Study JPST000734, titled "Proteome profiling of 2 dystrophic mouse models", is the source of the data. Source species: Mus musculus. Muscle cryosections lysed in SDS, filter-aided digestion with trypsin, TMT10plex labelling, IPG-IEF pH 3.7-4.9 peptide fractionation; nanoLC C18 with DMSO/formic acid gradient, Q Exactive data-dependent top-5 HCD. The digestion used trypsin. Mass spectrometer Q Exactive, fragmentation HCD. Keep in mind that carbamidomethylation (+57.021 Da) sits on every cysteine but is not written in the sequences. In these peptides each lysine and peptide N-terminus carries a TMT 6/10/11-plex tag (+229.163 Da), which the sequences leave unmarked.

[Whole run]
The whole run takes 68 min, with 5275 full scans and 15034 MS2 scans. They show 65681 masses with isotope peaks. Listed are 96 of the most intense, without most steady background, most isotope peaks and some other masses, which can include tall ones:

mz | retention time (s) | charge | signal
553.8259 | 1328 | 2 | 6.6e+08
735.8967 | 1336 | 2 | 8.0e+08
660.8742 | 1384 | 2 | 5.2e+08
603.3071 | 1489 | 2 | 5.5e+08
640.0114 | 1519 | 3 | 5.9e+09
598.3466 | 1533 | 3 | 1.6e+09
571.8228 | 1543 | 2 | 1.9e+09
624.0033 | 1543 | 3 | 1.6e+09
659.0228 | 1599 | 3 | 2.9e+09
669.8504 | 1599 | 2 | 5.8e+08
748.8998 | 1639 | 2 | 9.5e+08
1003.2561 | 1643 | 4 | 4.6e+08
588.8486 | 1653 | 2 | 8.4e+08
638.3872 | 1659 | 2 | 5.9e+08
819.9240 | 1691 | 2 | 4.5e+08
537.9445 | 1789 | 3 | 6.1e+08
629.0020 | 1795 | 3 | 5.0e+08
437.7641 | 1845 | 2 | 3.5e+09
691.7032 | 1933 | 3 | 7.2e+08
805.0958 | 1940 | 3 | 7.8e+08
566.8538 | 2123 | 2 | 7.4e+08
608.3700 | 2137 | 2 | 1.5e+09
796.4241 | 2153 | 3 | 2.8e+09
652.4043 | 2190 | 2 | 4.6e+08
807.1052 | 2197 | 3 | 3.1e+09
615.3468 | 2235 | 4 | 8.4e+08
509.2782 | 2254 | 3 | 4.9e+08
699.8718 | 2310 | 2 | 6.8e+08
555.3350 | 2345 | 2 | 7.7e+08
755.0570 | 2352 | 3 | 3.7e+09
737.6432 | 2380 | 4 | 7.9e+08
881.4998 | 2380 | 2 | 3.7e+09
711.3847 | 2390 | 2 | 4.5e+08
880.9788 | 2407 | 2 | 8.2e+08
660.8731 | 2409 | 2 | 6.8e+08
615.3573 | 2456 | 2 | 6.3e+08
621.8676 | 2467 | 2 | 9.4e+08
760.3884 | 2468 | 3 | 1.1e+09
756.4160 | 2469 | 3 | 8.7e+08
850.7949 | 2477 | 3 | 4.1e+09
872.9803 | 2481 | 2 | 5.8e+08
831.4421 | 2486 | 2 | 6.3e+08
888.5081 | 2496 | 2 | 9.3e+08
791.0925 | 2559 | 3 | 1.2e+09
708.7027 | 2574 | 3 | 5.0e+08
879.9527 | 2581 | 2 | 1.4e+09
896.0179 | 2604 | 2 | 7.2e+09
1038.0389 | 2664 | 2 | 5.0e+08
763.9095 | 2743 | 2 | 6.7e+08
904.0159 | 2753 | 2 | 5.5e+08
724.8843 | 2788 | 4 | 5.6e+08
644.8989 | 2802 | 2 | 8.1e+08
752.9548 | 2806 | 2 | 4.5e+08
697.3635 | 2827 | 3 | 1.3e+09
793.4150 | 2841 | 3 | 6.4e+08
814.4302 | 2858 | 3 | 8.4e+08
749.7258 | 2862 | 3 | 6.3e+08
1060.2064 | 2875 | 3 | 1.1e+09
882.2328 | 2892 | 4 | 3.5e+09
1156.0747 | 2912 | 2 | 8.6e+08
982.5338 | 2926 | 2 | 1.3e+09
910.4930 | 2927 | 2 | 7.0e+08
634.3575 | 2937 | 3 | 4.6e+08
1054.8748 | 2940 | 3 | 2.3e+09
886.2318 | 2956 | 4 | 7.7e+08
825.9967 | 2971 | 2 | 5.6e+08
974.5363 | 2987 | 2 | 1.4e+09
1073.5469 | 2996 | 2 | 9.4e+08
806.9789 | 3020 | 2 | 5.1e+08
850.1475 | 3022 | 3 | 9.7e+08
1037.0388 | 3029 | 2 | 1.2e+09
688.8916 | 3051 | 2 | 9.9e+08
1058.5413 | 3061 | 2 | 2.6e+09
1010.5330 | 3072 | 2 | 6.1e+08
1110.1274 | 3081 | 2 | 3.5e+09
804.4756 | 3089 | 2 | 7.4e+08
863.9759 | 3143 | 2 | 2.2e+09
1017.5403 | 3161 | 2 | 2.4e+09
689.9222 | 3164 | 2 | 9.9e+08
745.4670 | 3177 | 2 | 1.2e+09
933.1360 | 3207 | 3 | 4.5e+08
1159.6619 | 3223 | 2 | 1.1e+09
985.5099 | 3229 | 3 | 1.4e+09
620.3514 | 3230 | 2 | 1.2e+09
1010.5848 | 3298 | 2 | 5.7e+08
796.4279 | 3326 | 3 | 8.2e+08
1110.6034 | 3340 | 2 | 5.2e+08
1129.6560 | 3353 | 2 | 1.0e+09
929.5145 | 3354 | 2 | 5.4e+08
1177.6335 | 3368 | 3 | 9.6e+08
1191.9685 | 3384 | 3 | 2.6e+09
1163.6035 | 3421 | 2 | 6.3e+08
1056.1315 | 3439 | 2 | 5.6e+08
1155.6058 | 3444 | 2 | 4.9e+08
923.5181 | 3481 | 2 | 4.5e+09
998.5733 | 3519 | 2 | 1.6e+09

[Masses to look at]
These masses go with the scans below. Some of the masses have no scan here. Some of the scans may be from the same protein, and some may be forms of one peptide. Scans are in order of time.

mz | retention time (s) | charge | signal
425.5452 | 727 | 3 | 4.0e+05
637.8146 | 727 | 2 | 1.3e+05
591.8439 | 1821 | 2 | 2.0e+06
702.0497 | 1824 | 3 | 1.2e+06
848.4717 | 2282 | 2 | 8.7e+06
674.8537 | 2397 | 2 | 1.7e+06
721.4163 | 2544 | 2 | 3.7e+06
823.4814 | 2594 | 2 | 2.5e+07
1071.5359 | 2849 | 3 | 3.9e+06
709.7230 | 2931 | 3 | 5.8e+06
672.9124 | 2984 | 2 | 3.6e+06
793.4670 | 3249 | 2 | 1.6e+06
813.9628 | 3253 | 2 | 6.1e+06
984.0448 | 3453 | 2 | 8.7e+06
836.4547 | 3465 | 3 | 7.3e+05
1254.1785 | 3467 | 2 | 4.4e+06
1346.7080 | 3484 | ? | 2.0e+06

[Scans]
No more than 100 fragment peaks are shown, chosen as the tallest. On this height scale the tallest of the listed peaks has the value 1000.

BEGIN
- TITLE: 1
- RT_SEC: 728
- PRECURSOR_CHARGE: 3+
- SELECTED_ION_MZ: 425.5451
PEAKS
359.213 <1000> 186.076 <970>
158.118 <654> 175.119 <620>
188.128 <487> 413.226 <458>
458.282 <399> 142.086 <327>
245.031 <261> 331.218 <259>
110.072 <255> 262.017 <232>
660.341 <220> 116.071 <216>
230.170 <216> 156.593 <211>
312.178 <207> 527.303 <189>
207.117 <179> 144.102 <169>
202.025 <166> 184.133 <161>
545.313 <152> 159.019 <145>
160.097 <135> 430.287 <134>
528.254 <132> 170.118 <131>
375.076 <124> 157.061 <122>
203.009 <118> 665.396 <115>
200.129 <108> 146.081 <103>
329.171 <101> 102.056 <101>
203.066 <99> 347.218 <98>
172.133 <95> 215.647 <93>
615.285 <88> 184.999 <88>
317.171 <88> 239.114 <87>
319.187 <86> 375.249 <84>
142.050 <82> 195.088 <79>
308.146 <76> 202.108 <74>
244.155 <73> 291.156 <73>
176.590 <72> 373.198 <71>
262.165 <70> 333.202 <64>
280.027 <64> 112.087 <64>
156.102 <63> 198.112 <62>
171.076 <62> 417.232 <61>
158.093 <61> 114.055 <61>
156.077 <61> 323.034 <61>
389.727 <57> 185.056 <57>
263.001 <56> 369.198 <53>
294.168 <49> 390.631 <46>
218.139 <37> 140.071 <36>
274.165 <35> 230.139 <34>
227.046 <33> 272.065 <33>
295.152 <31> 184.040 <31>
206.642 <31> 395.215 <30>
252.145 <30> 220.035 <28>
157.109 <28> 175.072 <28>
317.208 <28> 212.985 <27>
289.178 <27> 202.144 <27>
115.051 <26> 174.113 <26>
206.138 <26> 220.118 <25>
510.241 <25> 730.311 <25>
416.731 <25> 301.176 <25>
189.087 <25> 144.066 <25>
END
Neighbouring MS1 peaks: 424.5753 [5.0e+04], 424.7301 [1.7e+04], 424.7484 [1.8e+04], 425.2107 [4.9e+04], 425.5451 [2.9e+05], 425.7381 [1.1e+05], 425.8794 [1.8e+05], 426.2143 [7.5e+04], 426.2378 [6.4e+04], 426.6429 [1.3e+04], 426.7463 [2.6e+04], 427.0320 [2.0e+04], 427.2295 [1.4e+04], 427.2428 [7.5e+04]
Peptide call: EVSDSDTHR
Match probability: 0.99
Assigned peaks: 102.056 Imm-E | 110.072 Imm-H | 112.087 Imm-R-NH3 | 156.593 y2++ | 157.109 y1-H2O | 158.093 y1-NH3 | 175.119 y1 | 198.112 y3-H2O++ | 207.117 y3++ | 230.170 cleaved tag | 294.168 y2-H2O | 295.152 y2-NH3 | 308.146 y5++ | 312.178 y2 | 331.218 a1 | 359.213 b1 | 395.215 y3-H2O | 413.226 y3 | 430.287 a2 | 458.282 b2 | 510.241 y4-H2O | 527.303 b3-H2O | 528.254 y4 | 545.313 b3 | 615.285 y5 | 660.341 b4 | 730.311 y6

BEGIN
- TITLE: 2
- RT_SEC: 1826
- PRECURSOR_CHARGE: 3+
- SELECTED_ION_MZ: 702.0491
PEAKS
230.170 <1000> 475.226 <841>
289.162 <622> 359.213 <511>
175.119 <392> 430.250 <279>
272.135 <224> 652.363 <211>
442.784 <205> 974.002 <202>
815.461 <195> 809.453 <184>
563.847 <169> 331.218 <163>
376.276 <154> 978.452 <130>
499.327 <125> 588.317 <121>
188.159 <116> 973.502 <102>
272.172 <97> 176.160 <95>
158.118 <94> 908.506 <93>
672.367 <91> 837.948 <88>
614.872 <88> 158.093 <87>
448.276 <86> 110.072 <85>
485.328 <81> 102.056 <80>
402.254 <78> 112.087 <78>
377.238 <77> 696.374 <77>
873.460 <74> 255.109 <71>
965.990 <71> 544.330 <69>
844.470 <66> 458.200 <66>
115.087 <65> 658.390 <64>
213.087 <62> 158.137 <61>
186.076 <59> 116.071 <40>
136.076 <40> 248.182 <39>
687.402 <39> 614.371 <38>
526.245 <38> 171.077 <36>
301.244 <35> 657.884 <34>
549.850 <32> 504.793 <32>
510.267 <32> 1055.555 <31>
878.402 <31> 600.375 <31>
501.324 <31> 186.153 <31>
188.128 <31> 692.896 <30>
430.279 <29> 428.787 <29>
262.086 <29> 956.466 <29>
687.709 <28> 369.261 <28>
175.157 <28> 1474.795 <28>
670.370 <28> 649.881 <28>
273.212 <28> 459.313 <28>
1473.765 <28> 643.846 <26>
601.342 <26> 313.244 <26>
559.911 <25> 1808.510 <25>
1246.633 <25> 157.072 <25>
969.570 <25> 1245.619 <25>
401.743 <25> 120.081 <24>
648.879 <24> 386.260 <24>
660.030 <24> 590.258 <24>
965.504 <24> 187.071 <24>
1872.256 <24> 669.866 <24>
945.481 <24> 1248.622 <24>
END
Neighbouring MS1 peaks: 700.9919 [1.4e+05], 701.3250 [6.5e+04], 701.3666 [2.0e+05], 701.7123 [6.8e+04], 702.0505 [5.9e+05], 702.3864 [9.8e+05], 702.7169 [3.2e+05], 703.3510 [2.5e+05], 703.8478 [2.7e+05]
Peptide call: EAPKIETSSLDGENR
Match probability: 0.99
Assigned peaks: 102.056 Imm-E | 112.087 Imm-R-NH3 | 158.093 y1-NH3 | 175.119 y1 | 187.071 internal GE | 230.170 cleaved tag | 272.135 y2-NH3 | 289.162 y2 | 331.218 a1 | 359.213 b1 | 402.254 a2 | 430.250 b2 | 442.784 b4++ | 458.200 y4-NH3 | 475.226 y4 | 499.327 b5++ | 563.847 b6++ | 590.258 y5 | 614.371 b7++ | 648.879 b8-H2O++ | 657.884 b8++ | 692.896 b9-NH3++ | 696.374 parent-NH3+++ | 815.461 b11++ | 837.948 y13++ | 873.460 y14++ | 965.504 b14++ | 978.452 y9

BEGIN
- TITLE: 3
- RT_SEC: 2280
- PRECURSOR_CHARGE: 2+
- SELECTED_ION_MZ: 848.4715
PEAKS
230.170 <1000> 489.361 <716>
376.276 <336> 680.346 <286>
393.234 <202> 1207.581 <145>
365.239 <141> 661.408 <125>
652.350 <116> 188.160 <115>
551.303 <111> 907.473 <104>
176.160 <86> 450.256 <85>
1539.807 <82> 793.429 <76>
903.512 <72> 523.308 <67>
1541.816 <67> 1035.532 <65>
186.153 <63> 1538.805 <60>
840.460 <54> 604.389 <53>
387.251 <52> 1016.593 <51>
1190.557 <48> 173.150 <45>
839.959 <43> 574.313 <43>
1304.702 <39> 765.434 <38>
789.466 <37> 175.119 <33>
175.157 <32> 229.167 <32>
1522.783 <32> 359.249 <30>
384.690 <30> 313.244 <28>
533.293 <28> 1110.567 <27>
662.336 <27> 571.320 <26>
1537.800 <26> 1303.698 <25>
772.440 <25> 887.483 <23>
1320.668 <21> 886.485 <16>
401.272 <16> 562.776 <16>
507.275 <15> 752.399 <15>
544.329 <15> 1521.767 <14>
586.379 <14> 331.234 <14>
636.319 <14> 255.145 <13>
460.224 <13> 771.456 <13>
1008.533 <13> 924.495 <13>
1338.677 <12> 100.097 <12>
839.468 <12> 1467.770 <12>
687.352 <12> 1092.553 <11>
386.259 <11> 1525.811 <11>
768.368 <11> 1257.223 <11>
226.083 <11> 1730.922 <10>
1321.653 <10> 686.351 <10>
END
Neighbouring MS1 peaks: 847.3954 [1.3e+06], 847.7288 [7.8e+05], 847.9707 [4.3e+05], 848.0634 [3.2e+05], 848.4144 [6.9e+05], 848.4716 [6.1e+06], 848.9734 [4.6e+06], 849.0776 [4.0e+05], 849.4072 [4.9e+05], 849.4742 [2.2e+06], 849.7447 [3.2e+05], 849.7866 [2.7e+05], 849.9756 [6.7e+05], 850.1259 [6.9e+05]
Peptide call: YGTELNQGDLK
Match probability: 0.99
Assigned peaks: 230.170 cleaved tag | 359.249 y1-NH3 | 365.239 a1 | 376.276 y1 | 393.234 b1 | 450.256 b2 | 489.361 y2 | 523.308 a3 | 533.293 b3-H2O | 551.303 b3 | 586.379 y3-H2O | 604.389 y3 | 652.350 a4 | 661.408 y4 | 662.336 b4-H2O | 680.346 b4 | 765.434 a5 | 771.456 y5-H2O | 772.440 y5-NH3 | 789.466 y5 | 793.429 b5 | 839.468 parent-H2O++ | 839.959 parent-NH3++ | 840.460 parent-NH3++ 13C | 886.485 y6-NH3 | 903.512 y6 | 907.473 b6 | 1016.593 y7 | 1035.532 b7 | 1092.553 b8 | 1190.557 b9-NH3 | 1207.581 b9 | 1303.698 y10 | 1304.702 y10 13C | 1320.668 b10

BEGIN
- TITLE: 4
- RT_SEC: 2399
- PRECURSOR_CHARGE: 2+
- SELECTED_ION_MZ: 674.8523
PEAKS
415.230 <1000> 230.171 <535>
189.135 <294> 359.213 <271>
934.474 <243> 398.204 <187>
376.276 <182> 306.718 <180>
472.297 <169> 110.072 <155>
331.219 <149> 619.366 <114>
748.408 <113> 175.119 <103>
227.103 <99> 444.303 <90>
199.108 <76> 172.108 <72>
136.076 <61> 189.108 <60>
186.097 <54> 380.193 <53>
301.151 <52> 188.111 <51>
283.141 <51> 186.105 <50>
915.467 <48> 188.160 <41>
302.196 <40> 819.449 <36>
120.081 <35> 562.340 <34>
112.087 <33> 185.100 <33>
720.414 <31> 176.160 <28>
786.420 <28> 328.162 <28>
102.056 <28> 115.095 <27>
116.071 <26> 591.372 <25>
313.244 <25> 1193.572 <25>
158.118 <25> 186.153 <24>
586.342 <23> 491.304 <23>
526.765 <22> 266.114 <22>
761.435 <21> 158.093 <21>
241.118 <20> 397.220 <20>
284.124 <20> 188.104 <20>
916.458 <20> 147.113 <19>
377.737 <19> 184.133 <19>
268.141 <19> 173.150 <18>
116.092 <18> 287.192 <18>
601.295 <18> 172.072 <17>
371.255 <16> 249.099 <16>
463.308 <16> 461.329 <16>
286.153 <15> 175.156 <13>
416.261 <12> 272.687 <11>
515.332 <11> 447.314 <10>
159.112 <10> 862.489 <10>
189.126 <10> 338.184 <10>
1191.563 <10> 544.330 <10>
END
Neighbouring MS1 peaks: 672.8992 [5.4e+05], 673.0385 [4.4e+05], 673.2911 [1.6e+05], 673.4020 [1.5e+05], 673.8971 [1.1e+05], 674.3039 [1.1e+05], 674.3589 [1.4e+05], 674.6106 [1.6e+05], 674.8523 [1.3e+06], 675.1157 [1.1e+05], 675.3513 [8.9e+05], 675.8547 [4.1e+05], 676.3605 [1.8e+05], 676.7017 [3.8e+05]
Peptide call: ELFEADPE[+14.0157]R
Match probability: 0.85
Assigned peaks: 102.056 Imm-E | 112.087 Imm-R-NH3 | 120.081 Imm-F | 158.093 y1-NH3 | 175.119 y1 | 230.171 cleaved tag | 241.118 internal PE[+14.0157] | 284.124 internal ADP | 301.151 y5++ | 331.219 a1 | 359.213 b1 | 397.220 y3-H2O | 398.204 y3-NH3 | 415.230 y3 | 444.303 a2 | 472.297 b2 | 591.372 a3 | 601.295 y5 | 619.366 b3 | 720.414 a4 | 748.408 b4 | 819.449 b5 | 916.458 b6-H2O | 934.474 b6

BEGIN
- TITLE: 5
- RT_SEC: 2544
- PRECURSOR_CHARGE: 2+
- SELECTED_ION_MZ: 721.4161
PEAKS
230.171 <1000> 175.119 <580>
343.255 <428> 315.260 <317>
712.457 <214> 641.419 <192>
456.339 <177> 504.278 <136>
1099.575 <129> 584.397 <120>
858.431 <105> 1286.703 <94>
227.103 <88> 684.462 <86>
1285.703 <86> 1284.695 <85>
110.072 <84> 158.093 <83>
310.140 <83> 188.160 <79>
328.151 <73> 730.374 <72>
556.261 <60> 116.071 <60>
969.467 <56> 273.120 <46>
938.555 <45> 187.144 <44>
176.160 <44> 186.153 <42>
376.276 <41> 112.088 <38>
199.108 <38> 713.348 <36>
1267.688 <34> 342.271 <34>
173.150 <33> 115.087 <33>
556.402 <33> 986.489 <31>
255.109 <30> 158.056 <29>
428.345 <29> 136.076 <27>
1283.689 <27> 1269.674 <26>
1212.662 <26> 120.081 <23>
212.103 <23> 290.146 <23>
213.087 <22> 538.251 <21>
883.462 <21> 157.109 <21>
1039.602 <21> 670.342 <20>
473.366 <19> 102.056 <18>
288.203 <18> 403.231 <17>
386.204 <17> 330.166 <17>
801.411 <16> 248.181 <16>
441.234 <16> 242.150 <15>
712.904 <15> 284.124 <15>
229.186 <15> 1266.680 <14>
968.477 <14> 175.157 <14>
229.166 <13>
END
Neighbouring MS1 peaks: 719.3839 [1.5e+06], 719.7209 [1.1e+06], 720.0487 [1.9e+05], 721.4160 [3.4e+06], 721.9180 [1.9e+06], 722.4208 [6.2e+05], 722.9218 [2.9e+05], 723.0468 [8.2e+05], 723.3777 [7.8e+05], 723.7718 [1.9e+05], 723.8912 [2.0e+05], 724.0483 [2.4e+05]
Peptide call: ILQGAPETLDR
Match probability: 0.99
Assigned peaks: 102.056 Imm-E | 112.088 Imm-R-NH3 | 157.109 y1-H2O | 158.093 y1-NH3 | 175.119 y1 | 199.108 internal PE-CO | 227.103 internal PE | 230.171 cleaved tag | 242.150 internal LQ | 273.120 y2-NH3 | 290.146 y2 | 310.140 internal PET-H2O | 315.260 a1 | 328.151 internal PET | 330.166 internal TLD | 343.255 b1 | 386.204 y3-NH3 | 403.231 y3 | 428.345 a2 | 441.234 internal PETL | 456.339 b2 | 504.278 y4 | 556.261 internal PETLD | 556.402 a3 | 584.397 b3 | 641.419 b4 | 684.462 a5 | 712.457 b5 | 712.904 parent-NH3++ | 713.348 y6-NH3 | 730.374 y6 | 801.411 y7 | 858.431 y8 | 938.555 b7 | 968.477 y9-H2O | 969.467 y9-NH3 | 986.489 y9 | 1039.602 b8 | 1099.575 y10

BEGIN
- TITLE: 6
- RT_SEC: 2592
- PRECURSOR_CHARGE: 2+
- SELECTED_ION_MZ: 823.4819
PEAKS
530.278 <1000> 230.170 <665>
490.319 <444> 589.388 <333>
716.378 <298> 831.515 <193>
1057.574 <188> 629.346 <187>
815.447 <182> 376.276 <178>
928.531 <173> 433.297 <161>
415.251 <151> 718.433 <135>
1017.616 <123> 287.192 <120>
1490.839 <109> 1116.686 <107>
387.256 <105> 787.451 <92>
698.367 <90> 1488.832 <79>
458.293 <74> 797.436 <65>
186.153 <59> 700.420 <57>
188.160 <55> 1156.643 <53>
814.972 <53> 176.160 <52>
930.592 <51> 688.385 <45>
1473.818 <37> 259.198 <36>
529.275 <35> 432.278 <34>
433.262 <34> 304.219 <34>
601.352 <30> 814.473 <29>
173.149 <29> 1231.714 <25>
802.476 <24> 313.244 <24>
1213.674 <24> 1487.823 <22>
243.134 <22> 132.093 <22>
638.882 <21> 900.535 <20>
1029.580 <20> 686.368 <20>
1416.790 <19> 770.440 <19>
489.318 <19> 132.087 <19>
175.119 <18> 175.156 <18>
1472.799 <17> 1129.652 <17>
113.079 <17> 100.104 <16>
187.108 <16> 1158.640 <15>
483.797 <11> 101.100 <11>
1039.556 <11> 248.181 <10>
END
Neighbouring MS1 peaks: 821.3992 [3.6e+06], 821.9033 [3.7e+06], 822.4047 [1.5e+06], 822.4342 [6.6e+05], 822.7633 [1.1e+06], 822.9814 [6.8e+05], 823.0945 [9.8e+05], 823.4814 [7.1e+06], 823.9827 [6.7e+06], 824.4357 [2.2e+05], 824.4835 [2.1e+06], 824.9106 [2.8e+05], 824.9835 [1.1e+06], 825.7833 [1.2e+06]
Peptide call: GQDVSVLEVGGK
Match probability: 0.99
Assigned peaks: 187.108 internal VS | 230.170 cleaved tag | 243.134 internal LE | 259.198 a1 | 287.192 b1 | 376.276 y1 | 387.256 a2 | 415.251 b2 | 433.297 y2 | 490.319 y3 | 530.278 b3 | 589.388 y4 | 601.352 a4 | 629.346 b4 | 688.385 a5 | 698.367 b5-H2O | 700.420 y5-H2O | 716.378 b5 | 718.433 y5 | 787.451 a6 | 797.436 b6-H2O | 814.473 parent-H2O++ | 814.972 parent-NH3++ | 815.447 b6 | 831.515 y6 | 900.535 a7 | 928.531 b7 | 930.592 y7 | 1017.616 y8 | 1029.580 a8 | 1039.556 b8-H2O | 1057.574 b8 | 1116.686 y9 | 1156.643 b9 | 1213.674 b10 | 1231.714 y10

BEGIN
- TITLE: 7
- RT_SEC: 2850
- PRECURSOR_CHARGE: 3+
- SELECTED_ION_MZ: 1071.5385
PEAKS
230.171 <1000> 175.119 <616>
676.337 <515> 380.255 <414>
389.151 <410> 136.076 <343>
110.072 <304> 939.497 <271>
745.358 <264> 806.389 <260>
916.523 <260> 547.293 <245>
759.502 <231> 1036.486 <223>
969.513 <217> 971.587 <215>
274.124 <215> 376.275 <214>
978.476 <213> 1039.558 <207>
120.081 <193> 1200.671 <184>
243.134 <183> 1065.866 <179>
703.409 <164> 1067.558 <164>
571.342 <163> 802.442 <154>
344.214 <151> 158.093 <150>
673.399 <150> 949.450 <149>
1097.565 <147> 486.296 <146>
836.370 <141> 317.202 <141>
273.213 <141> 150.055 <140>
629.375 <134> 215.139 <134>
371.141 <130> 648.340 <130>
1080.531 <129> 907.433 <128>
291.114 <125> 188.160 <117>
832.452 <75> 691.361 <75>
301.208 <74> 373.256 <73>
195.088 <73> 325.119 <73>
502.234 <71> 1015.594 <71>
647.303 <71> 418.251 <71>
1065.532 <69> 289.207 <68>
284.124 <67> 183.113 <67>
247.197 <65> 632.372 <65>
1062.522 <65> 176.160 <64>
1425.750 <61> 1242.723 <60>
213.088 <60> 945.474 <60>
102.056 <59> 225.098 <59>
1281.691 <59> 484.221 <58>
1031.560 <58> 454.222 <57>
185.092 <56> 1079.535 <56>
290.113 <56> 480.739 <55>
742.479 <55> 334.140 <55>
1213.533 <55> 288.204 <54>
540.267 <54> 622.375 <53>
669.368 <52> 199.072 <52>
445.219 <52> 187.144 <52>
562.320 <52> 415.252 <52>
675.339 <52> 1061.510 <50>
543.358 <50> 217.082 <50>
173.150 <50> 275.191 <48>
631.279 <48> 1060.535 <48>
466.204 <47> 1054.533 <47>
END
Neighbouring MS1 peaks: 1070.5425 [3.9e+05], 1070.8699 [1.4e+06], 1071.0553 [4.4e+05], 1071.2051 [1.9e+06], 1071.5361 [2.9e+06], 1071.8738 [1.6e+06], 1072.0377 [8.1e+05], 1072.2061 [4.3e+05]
Peptide call: ANFEDTATYSAVATN[+0.9840]SHGQVSTNAAVVVR isolated at M+2
Match probability: 0.85
Assigned peaks: 102.056 Imm-E | 110.072 Imm-H | 120.081 Imm-F | 136.076 Imm-Y | 158.093 y1-NH3 | 175.119 y1 | 230.171 cleaved tag | 273.213 a1 | 301.208 b1 | 373.256 y3 | 415.252 b2 | 543.358 y5 | 562.320 b3 | 669.368 y13++ | 691.361 b4 | 806.389 b5 | 907.433 b6 | 916.523 y9 | 978.476 b7 | 1015.594 y10 | 1061.510 b8-H2O | 1062.522 b8-H2O 13C | 1200.671 y12

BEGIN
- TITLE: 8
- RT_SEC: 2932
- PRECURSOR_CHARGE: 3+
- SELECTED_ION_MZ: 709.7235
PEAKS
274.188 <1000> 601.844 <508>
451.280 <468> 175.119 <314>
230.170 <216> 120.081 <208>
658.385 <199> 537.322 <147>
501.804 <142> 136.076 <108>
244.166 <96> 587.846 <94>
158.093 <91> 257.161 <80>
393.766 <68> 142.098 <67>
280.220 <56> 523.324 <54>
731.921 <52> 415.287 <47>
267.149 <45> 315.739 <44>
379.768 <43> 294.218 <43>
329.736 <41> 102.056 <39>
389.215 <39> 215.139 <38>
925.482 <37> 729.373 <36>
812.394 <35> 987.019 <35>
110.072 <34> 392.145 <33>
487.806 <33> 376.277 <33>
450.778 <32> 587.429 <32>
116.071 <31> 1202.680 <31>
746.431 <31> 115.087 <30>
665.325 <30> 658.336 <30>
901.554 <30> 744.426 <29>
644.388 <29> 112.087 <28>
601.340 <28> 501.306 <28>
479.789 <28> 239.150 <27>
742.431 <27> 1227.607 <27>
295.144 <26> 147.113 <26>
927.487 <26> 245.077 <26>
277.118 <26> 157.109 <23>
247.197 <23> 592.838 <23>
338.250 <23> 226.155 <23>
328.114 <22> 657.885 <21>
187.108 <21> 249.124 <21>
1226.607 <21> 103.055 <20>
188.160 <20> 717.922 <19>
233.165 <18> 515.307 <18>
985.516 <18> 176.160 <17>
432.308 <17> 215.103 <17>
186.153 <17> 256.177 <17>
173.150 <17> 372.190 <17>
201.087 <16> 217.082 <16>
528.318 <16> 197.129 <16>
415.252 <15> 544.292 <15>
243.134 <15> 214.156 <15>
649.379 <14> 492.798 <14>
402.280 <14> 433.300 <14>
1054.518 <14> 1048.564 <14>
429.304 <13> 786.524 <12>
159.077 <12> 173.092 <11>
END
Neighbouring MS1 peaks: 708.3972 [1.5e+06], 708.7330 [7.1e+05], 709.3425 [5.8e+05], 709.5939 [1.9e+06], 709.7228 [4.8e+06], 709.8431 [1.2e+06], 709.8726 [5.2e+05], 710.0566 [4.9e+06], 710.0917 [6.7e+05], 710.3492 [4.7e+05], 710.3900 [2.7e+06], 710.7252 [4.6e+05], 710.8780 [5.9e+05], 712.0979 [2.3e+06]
Peptide call: KAQDTAELFFEDVR
Match probability: 0.99
Assigned peaks: 102.056 Imm-E | 112.087 Imm-R-NH3 | 120.081 Imm-F | 157.109 y1-H2O | 158.093 y1-NH3 | 173.092 internal TA | 175.119 y1 | 187.108 internal DV-CO | 201.087 internal AE | 215.103 internal DV | 215.139 internal EL-CO | 217.082 internal DT | 230.170 cleaved tag | 243.134 internal EL | 245.077 internal ED | 249.124 internal FE-CO | 256.177 y2-H2O | 257.161 y2-NH3 | 267.149 internal FF-CO | 274.188 y2 | 277.118 internal FE | 294.218 b1++ | 295.144 internal FF | 329.736 b2++ | 372.190 y3-NH3 | 389.215 y3 | 392.145 internal FED | 393.766 b3++ | 451.280 b4++ | 492.798 b5-H2O++ | 501.804 b5++ | 528.318 b6-H2O++ | 537.322 b6++ | 587.429 b1 | 592.838 b7-H2O++ | 601.844 b7++ | 649.379 b8-H2O++ | 658.385 b8++ | 665.325 y5 | 731.921 b9++ | 786.524 b3 | 812.394 y6 | 901.554 b4 | 925.482 y7 | 927.487 b12++ | 1054.518 y8 | 1202.680 b7 | 1226.607 y10 | 1227.607 y10 13C

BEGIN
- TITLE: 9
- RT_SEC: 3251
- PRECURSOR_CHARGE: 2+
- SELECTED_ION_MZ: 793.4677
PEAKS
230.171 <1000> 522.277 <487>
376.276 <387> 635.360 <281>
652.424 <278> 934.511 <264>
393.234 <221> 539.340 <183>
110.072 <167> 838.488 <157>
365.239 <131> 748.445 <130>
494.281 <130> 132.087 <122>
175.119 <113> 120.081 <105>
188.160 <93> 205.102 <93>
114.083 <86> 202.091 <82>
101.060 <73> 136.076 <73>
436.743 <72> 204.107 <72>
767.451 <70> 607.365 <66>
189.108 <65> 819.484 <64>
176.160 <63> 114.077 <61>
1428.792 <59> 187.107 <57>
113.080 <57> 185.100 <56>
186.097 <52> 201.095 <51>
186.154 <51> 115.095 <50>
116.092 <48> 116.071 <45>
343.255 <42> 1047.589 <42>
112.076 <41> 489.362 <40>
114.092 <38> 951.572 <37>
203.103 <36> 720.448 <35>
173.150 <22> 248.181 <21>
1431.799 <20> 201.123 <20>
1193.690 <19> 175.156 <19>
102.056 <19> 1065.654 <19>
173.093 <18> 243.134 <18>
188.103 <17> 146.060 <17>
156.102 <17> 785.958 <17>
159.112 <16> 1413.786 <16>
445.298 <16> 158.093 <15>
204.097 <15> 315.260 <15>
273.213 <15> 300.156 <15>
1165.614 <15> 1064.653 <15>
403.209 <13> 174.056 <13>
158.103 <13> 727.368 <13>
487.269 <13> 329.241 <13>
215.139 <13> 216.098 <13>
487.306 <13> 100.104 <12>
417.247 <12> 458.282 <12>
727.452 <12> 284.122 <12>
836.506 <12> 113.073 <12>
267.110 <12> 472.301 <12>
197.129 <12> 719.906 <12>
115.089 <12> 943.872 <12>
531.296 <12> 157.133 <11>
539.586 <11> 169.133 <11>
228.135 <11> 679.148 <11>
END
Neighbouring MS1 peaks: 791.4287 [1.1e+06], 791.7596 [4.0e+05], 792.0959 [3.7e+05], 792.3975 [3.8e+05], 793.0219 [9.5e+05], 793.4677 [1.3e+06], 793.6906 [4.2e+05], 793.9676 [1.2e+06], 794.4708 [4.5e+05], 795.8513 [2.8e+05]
Peptide call: YELIADIYK
Match probability: 0.99
Assigned peaks: 102.056 Imm-E | 136.076 Imm-Y | 215.139 internal EL-CO | 230.171 cleaved tag | 243.134 internal EL | 300.156 internal IAD | 365.239 a1 | 376.276 y1 | 393.234 b1 | 494.281 a2 | 522.277 b2 | 539.340 y2 | 607.365 a3 | 635.360 b3 | 652.424 y3 | 720.448 a4 | 748.445 b4 | 767.451 y4 | 819.484 b5 | 838.488 y5 | 934.511 b6 | 951.572 y6 | 1047.589 b7 | 1064.653 y7 | 1065.654 y7 13C | 1193.690 y8

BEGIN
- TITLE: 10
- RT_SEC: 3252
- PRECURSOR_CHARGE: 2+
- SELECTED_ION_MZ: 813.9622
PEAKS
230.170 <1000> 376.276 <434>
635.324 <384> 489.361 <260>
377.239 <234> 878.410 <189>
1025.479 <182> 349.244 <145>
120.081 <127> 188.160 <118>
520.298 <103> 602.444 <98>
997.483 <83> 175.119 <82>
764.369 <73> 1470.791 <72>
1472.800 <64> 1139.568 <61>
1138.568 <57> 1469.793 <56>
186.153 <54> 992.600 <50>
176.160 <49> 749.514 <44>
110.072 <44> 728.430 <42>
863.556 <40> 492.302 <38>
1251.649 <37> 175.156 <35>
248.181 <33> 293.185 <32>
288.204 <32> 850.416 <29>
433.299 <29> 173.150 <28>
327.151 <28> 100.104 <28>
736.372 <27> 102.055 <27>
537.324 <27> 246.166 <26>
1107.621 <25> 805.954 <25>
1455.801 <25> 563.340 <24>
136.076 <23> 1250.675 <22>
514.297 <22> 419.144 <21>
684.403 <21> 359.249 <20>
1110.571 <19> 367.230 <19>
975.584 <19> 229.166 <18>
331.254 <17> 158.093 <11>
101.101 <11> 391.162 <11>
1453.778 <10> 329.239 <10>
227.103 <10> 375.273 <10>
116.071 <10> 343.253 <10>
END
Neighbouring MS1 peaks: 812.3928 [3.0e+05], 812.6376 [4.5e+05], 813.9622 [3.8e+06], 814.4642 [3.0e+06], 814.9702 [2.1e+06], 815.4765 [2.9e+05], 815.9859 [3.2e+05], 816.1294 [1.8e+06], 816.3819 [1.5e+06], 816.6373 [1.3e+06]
Peptide call: FE[+14.0157]DENFILK
Match probability: 0.90
Assigned peaks: 102.055 Imm-E | 120.081 Imm-F | 230.170 cleaved tag | 349.244 a1 | 359.249 y1-NH3 | 376.276 y1 | 377.239 b1 | 391.162 internal ENF | 489.361 y2 | 492.302 a2 | 520.298 b2 | 602.444 y3 | 635.324 b3 | 736.372 a4 | 749.514 y4 | 764.369 b4 | 850.416 a5 | 863.556 y5 | 878.410 b5 | 992.600 y6 | 997.483 a6 | 1025.479 b6 | 1107.621 y7 | 1110.571 a7 | 1138.568 b7 | 1139.568 b7 13C | 1250.675 y8 | 1251.649 b8

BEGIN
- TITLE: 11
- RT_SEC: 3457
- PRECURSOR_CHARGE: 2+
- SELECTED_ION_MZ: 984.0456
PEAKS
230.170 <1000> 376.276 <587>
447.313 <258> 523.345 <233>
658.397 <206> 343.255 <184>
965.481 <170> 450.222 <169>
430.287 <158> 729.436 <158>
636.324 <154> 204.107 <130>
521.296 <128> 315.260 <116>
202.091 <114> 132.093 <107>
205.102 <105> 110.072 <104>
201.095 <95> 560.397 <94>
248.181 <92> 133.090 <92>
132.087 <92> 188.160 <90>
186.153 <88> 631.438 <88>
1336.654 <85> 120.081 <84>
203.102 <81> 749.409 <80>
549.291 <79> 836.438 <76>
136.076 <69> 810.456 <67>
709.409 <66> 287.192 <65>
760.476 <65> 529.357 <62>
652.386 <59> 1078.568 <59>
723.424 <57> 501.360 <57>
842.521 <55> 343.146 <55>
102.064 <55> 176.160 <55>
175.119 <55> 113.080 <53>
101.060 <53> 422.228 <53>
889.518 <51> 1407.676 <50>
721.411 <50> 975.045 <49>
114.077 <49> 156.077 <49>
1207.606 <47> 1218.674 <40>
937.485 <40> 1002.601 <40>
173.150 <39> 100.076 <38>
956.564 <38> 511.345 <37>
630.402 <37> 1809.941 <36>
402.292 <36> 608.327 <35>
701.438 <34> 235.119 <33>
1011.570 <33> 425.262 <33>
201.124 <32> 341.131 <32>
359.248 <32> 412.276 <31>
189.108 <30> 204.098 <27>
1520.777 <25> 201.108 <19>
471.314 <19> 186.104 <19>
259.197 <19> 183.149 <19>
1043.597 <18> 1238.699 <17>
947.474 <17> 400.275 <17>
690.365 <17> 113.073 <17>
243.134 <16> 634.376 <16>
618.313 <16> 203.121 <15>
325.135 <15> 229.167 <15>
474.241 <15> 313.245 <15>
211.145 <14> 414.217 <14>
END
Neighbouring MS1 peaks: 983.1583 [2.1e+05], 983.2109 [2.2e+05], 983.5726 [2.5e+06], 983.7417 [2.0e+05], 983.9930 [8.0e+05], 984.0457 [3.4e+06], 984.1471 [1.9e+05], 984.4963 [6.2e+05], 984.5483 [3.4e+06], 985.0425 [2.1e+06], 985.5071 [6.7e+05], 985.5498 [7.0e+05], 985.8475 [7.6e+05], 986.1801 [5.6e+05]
Peptide call: GM[+31.9898]VSLSEIEEALAK
Match probability: 0.90
Assigned peaks: 230.170 cleaved tag | 259.197 a1 | 287.192 b1 | 359.248 y1-NH3 | 376.276 y1 | 422.228 a2 | 430.287 y2-NH3 | 447.313 y2 | 450.222 b2 | 521.296 a3 | 549.291 b3 | 560.397 y3 | 608.327 a4 | 618.313 b4-H2O | 631.438 y4 | 636.324 b4 | 721.411 a5 | 749.409 b5 | 760.476 y5 | 836.438 b6 | 889.518 y6 | 937.485 a7 | 947.474 b7-H2O | 965.481 b7 | 975.045 parent-H2O++ | 1002.601 y7 | 1078.568 b8 | 1207.606 b9 | 1218.674 y9 | 1336.654 b10 | 1407.676 b11 | 1520.777 b12

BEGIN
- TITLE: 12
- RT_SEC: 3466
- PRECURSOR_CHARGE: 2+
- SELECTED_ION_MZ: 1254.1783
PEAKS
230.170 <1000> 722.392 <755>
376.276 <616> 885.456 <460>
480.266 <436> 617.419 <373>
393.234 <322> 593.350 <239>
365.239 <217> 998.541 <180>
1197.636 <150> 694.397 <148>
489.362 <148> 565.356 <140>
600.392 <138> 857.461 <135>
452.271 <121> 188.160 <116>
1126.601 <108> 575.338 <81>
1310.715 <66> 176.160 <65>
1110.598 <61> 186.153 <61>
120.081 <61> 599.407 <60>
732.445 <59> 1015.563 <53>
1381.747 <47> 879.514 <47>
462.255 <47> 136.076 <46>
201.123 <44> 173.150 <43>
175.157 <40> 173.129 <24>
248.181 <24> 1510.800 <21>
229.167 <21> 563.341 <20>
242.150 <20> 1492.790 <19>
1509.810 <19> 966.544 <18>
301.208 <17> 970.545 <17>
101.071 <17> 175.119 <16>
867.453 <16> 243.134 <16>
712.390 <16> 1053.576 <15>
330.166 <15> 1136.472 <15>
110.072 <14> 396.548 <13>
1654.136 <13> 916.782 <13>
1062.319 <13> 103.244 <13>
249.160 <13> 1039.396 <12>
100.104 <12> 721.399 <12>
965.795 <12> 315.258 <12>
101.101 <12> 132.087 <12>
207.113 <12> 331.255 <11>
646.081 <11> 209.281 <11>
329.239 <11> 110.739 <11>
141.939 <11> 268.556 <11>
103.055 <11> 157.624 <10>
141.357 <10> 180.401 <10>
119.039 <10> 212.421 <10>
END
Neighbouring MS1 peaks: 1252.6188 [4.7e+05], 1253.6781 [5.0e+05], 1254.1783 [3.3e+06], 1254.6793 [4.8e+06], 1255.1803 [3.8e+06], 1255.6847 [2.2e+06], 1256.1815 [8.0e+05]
Peptide call: YSLEYIQALSGSSFDQIK
Match probability: 0.99
Assigned peaks: 101.071 Imm-Q | 120.081 Imm-F | 136.076 Imm-Y | 173.129 internal SL-CO | 201.123 internal SL | 230.170 cleaved tag | 242.150 internal IQ | 243.134 internal LE | 330.166 internal SLE | 365.239 a1 | 376.276 y1 | 393.234 b1 | 452.271 a2 | 462.255 b2-H2O | 480.266 b2 | 489.362 y2 | 565.356 a3 | 575.338 b3-H2O | 593.350 b3 | 599.407 y3-H2O | 600.392 y3-NH3 | 617.419 y3 | 694.397 a4 | 722.392 b4 | 732.445 y4 | 857.461 a5 | 867.453 b5-H2O | 879.514 y5 | 885.456 b5 | 966.544 y6 | 970.545 a6 | 998.541 b6 | 1053.576 y7 | 1110.598 y8 | 1126.601 b7 | 1197.636 b8 | 1310.715 b9 | 1381.747 y11 | 1492.790 y12-NH3 | 1509.810 y12 | 1510.800 y12 13C

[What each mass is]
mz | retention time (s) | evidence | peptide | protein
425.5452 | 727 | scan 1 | EVSDSDTHR | Myom2
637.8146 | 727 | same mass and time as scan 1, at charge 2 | EVSDSDTHR | Myom2
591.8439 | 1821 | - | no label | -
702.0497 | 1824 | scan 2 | EAPKIETSSLDGENR | Nid2
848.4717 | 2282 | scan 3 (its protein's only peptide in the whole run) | YGTELNQGDLK | Strn3 (rests on one peptide)
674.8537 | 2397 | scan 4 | ELFEADPE[+14.0157]R | Gpi
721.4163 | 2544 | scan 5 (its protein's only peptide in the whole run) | ILQGAPETLDR | Prune1 (rests on one peptide)
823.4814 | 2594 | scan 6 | GQDVSVLEVGGK | Myom2
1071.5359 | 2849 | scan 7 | ANFEDTATYSAVATN[+0.9840]SHGQVSTNAAVVVR isolated at M+2 | Myom2
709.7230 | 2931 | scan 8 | KAQDTAELFFEDVR | Acadl
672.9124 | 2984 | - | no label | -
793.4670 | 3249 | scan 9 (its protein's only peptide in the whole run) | YELIADIYK | Dock9 (rests on one peptide)
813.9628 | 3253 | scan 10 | FE[+14.0157]DENFILK | Ppia
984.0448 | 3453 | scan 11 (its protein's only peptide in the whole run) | GM[+31.9898]VSLSEIEEALAK | Map4 (rests on one peptide)
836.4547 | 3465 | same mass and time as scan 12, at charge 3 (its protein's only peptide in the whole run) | YSLEYIQALSGSSFDQIK | Uros (rests on one peptide)
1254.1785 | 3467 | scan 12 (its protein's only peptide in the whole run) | YSLEYIQALSGSSFDQIK | Uros (rests on one peptide)
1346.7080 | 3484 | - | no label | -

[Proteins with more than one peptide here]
- Scans 1, 6 and 7: 3 peptides of Myomesin 2 (Myom2, Q14BI5). These scans cover residues 219-247, 1055-1063 and 1207-1218 of its 1463 residues.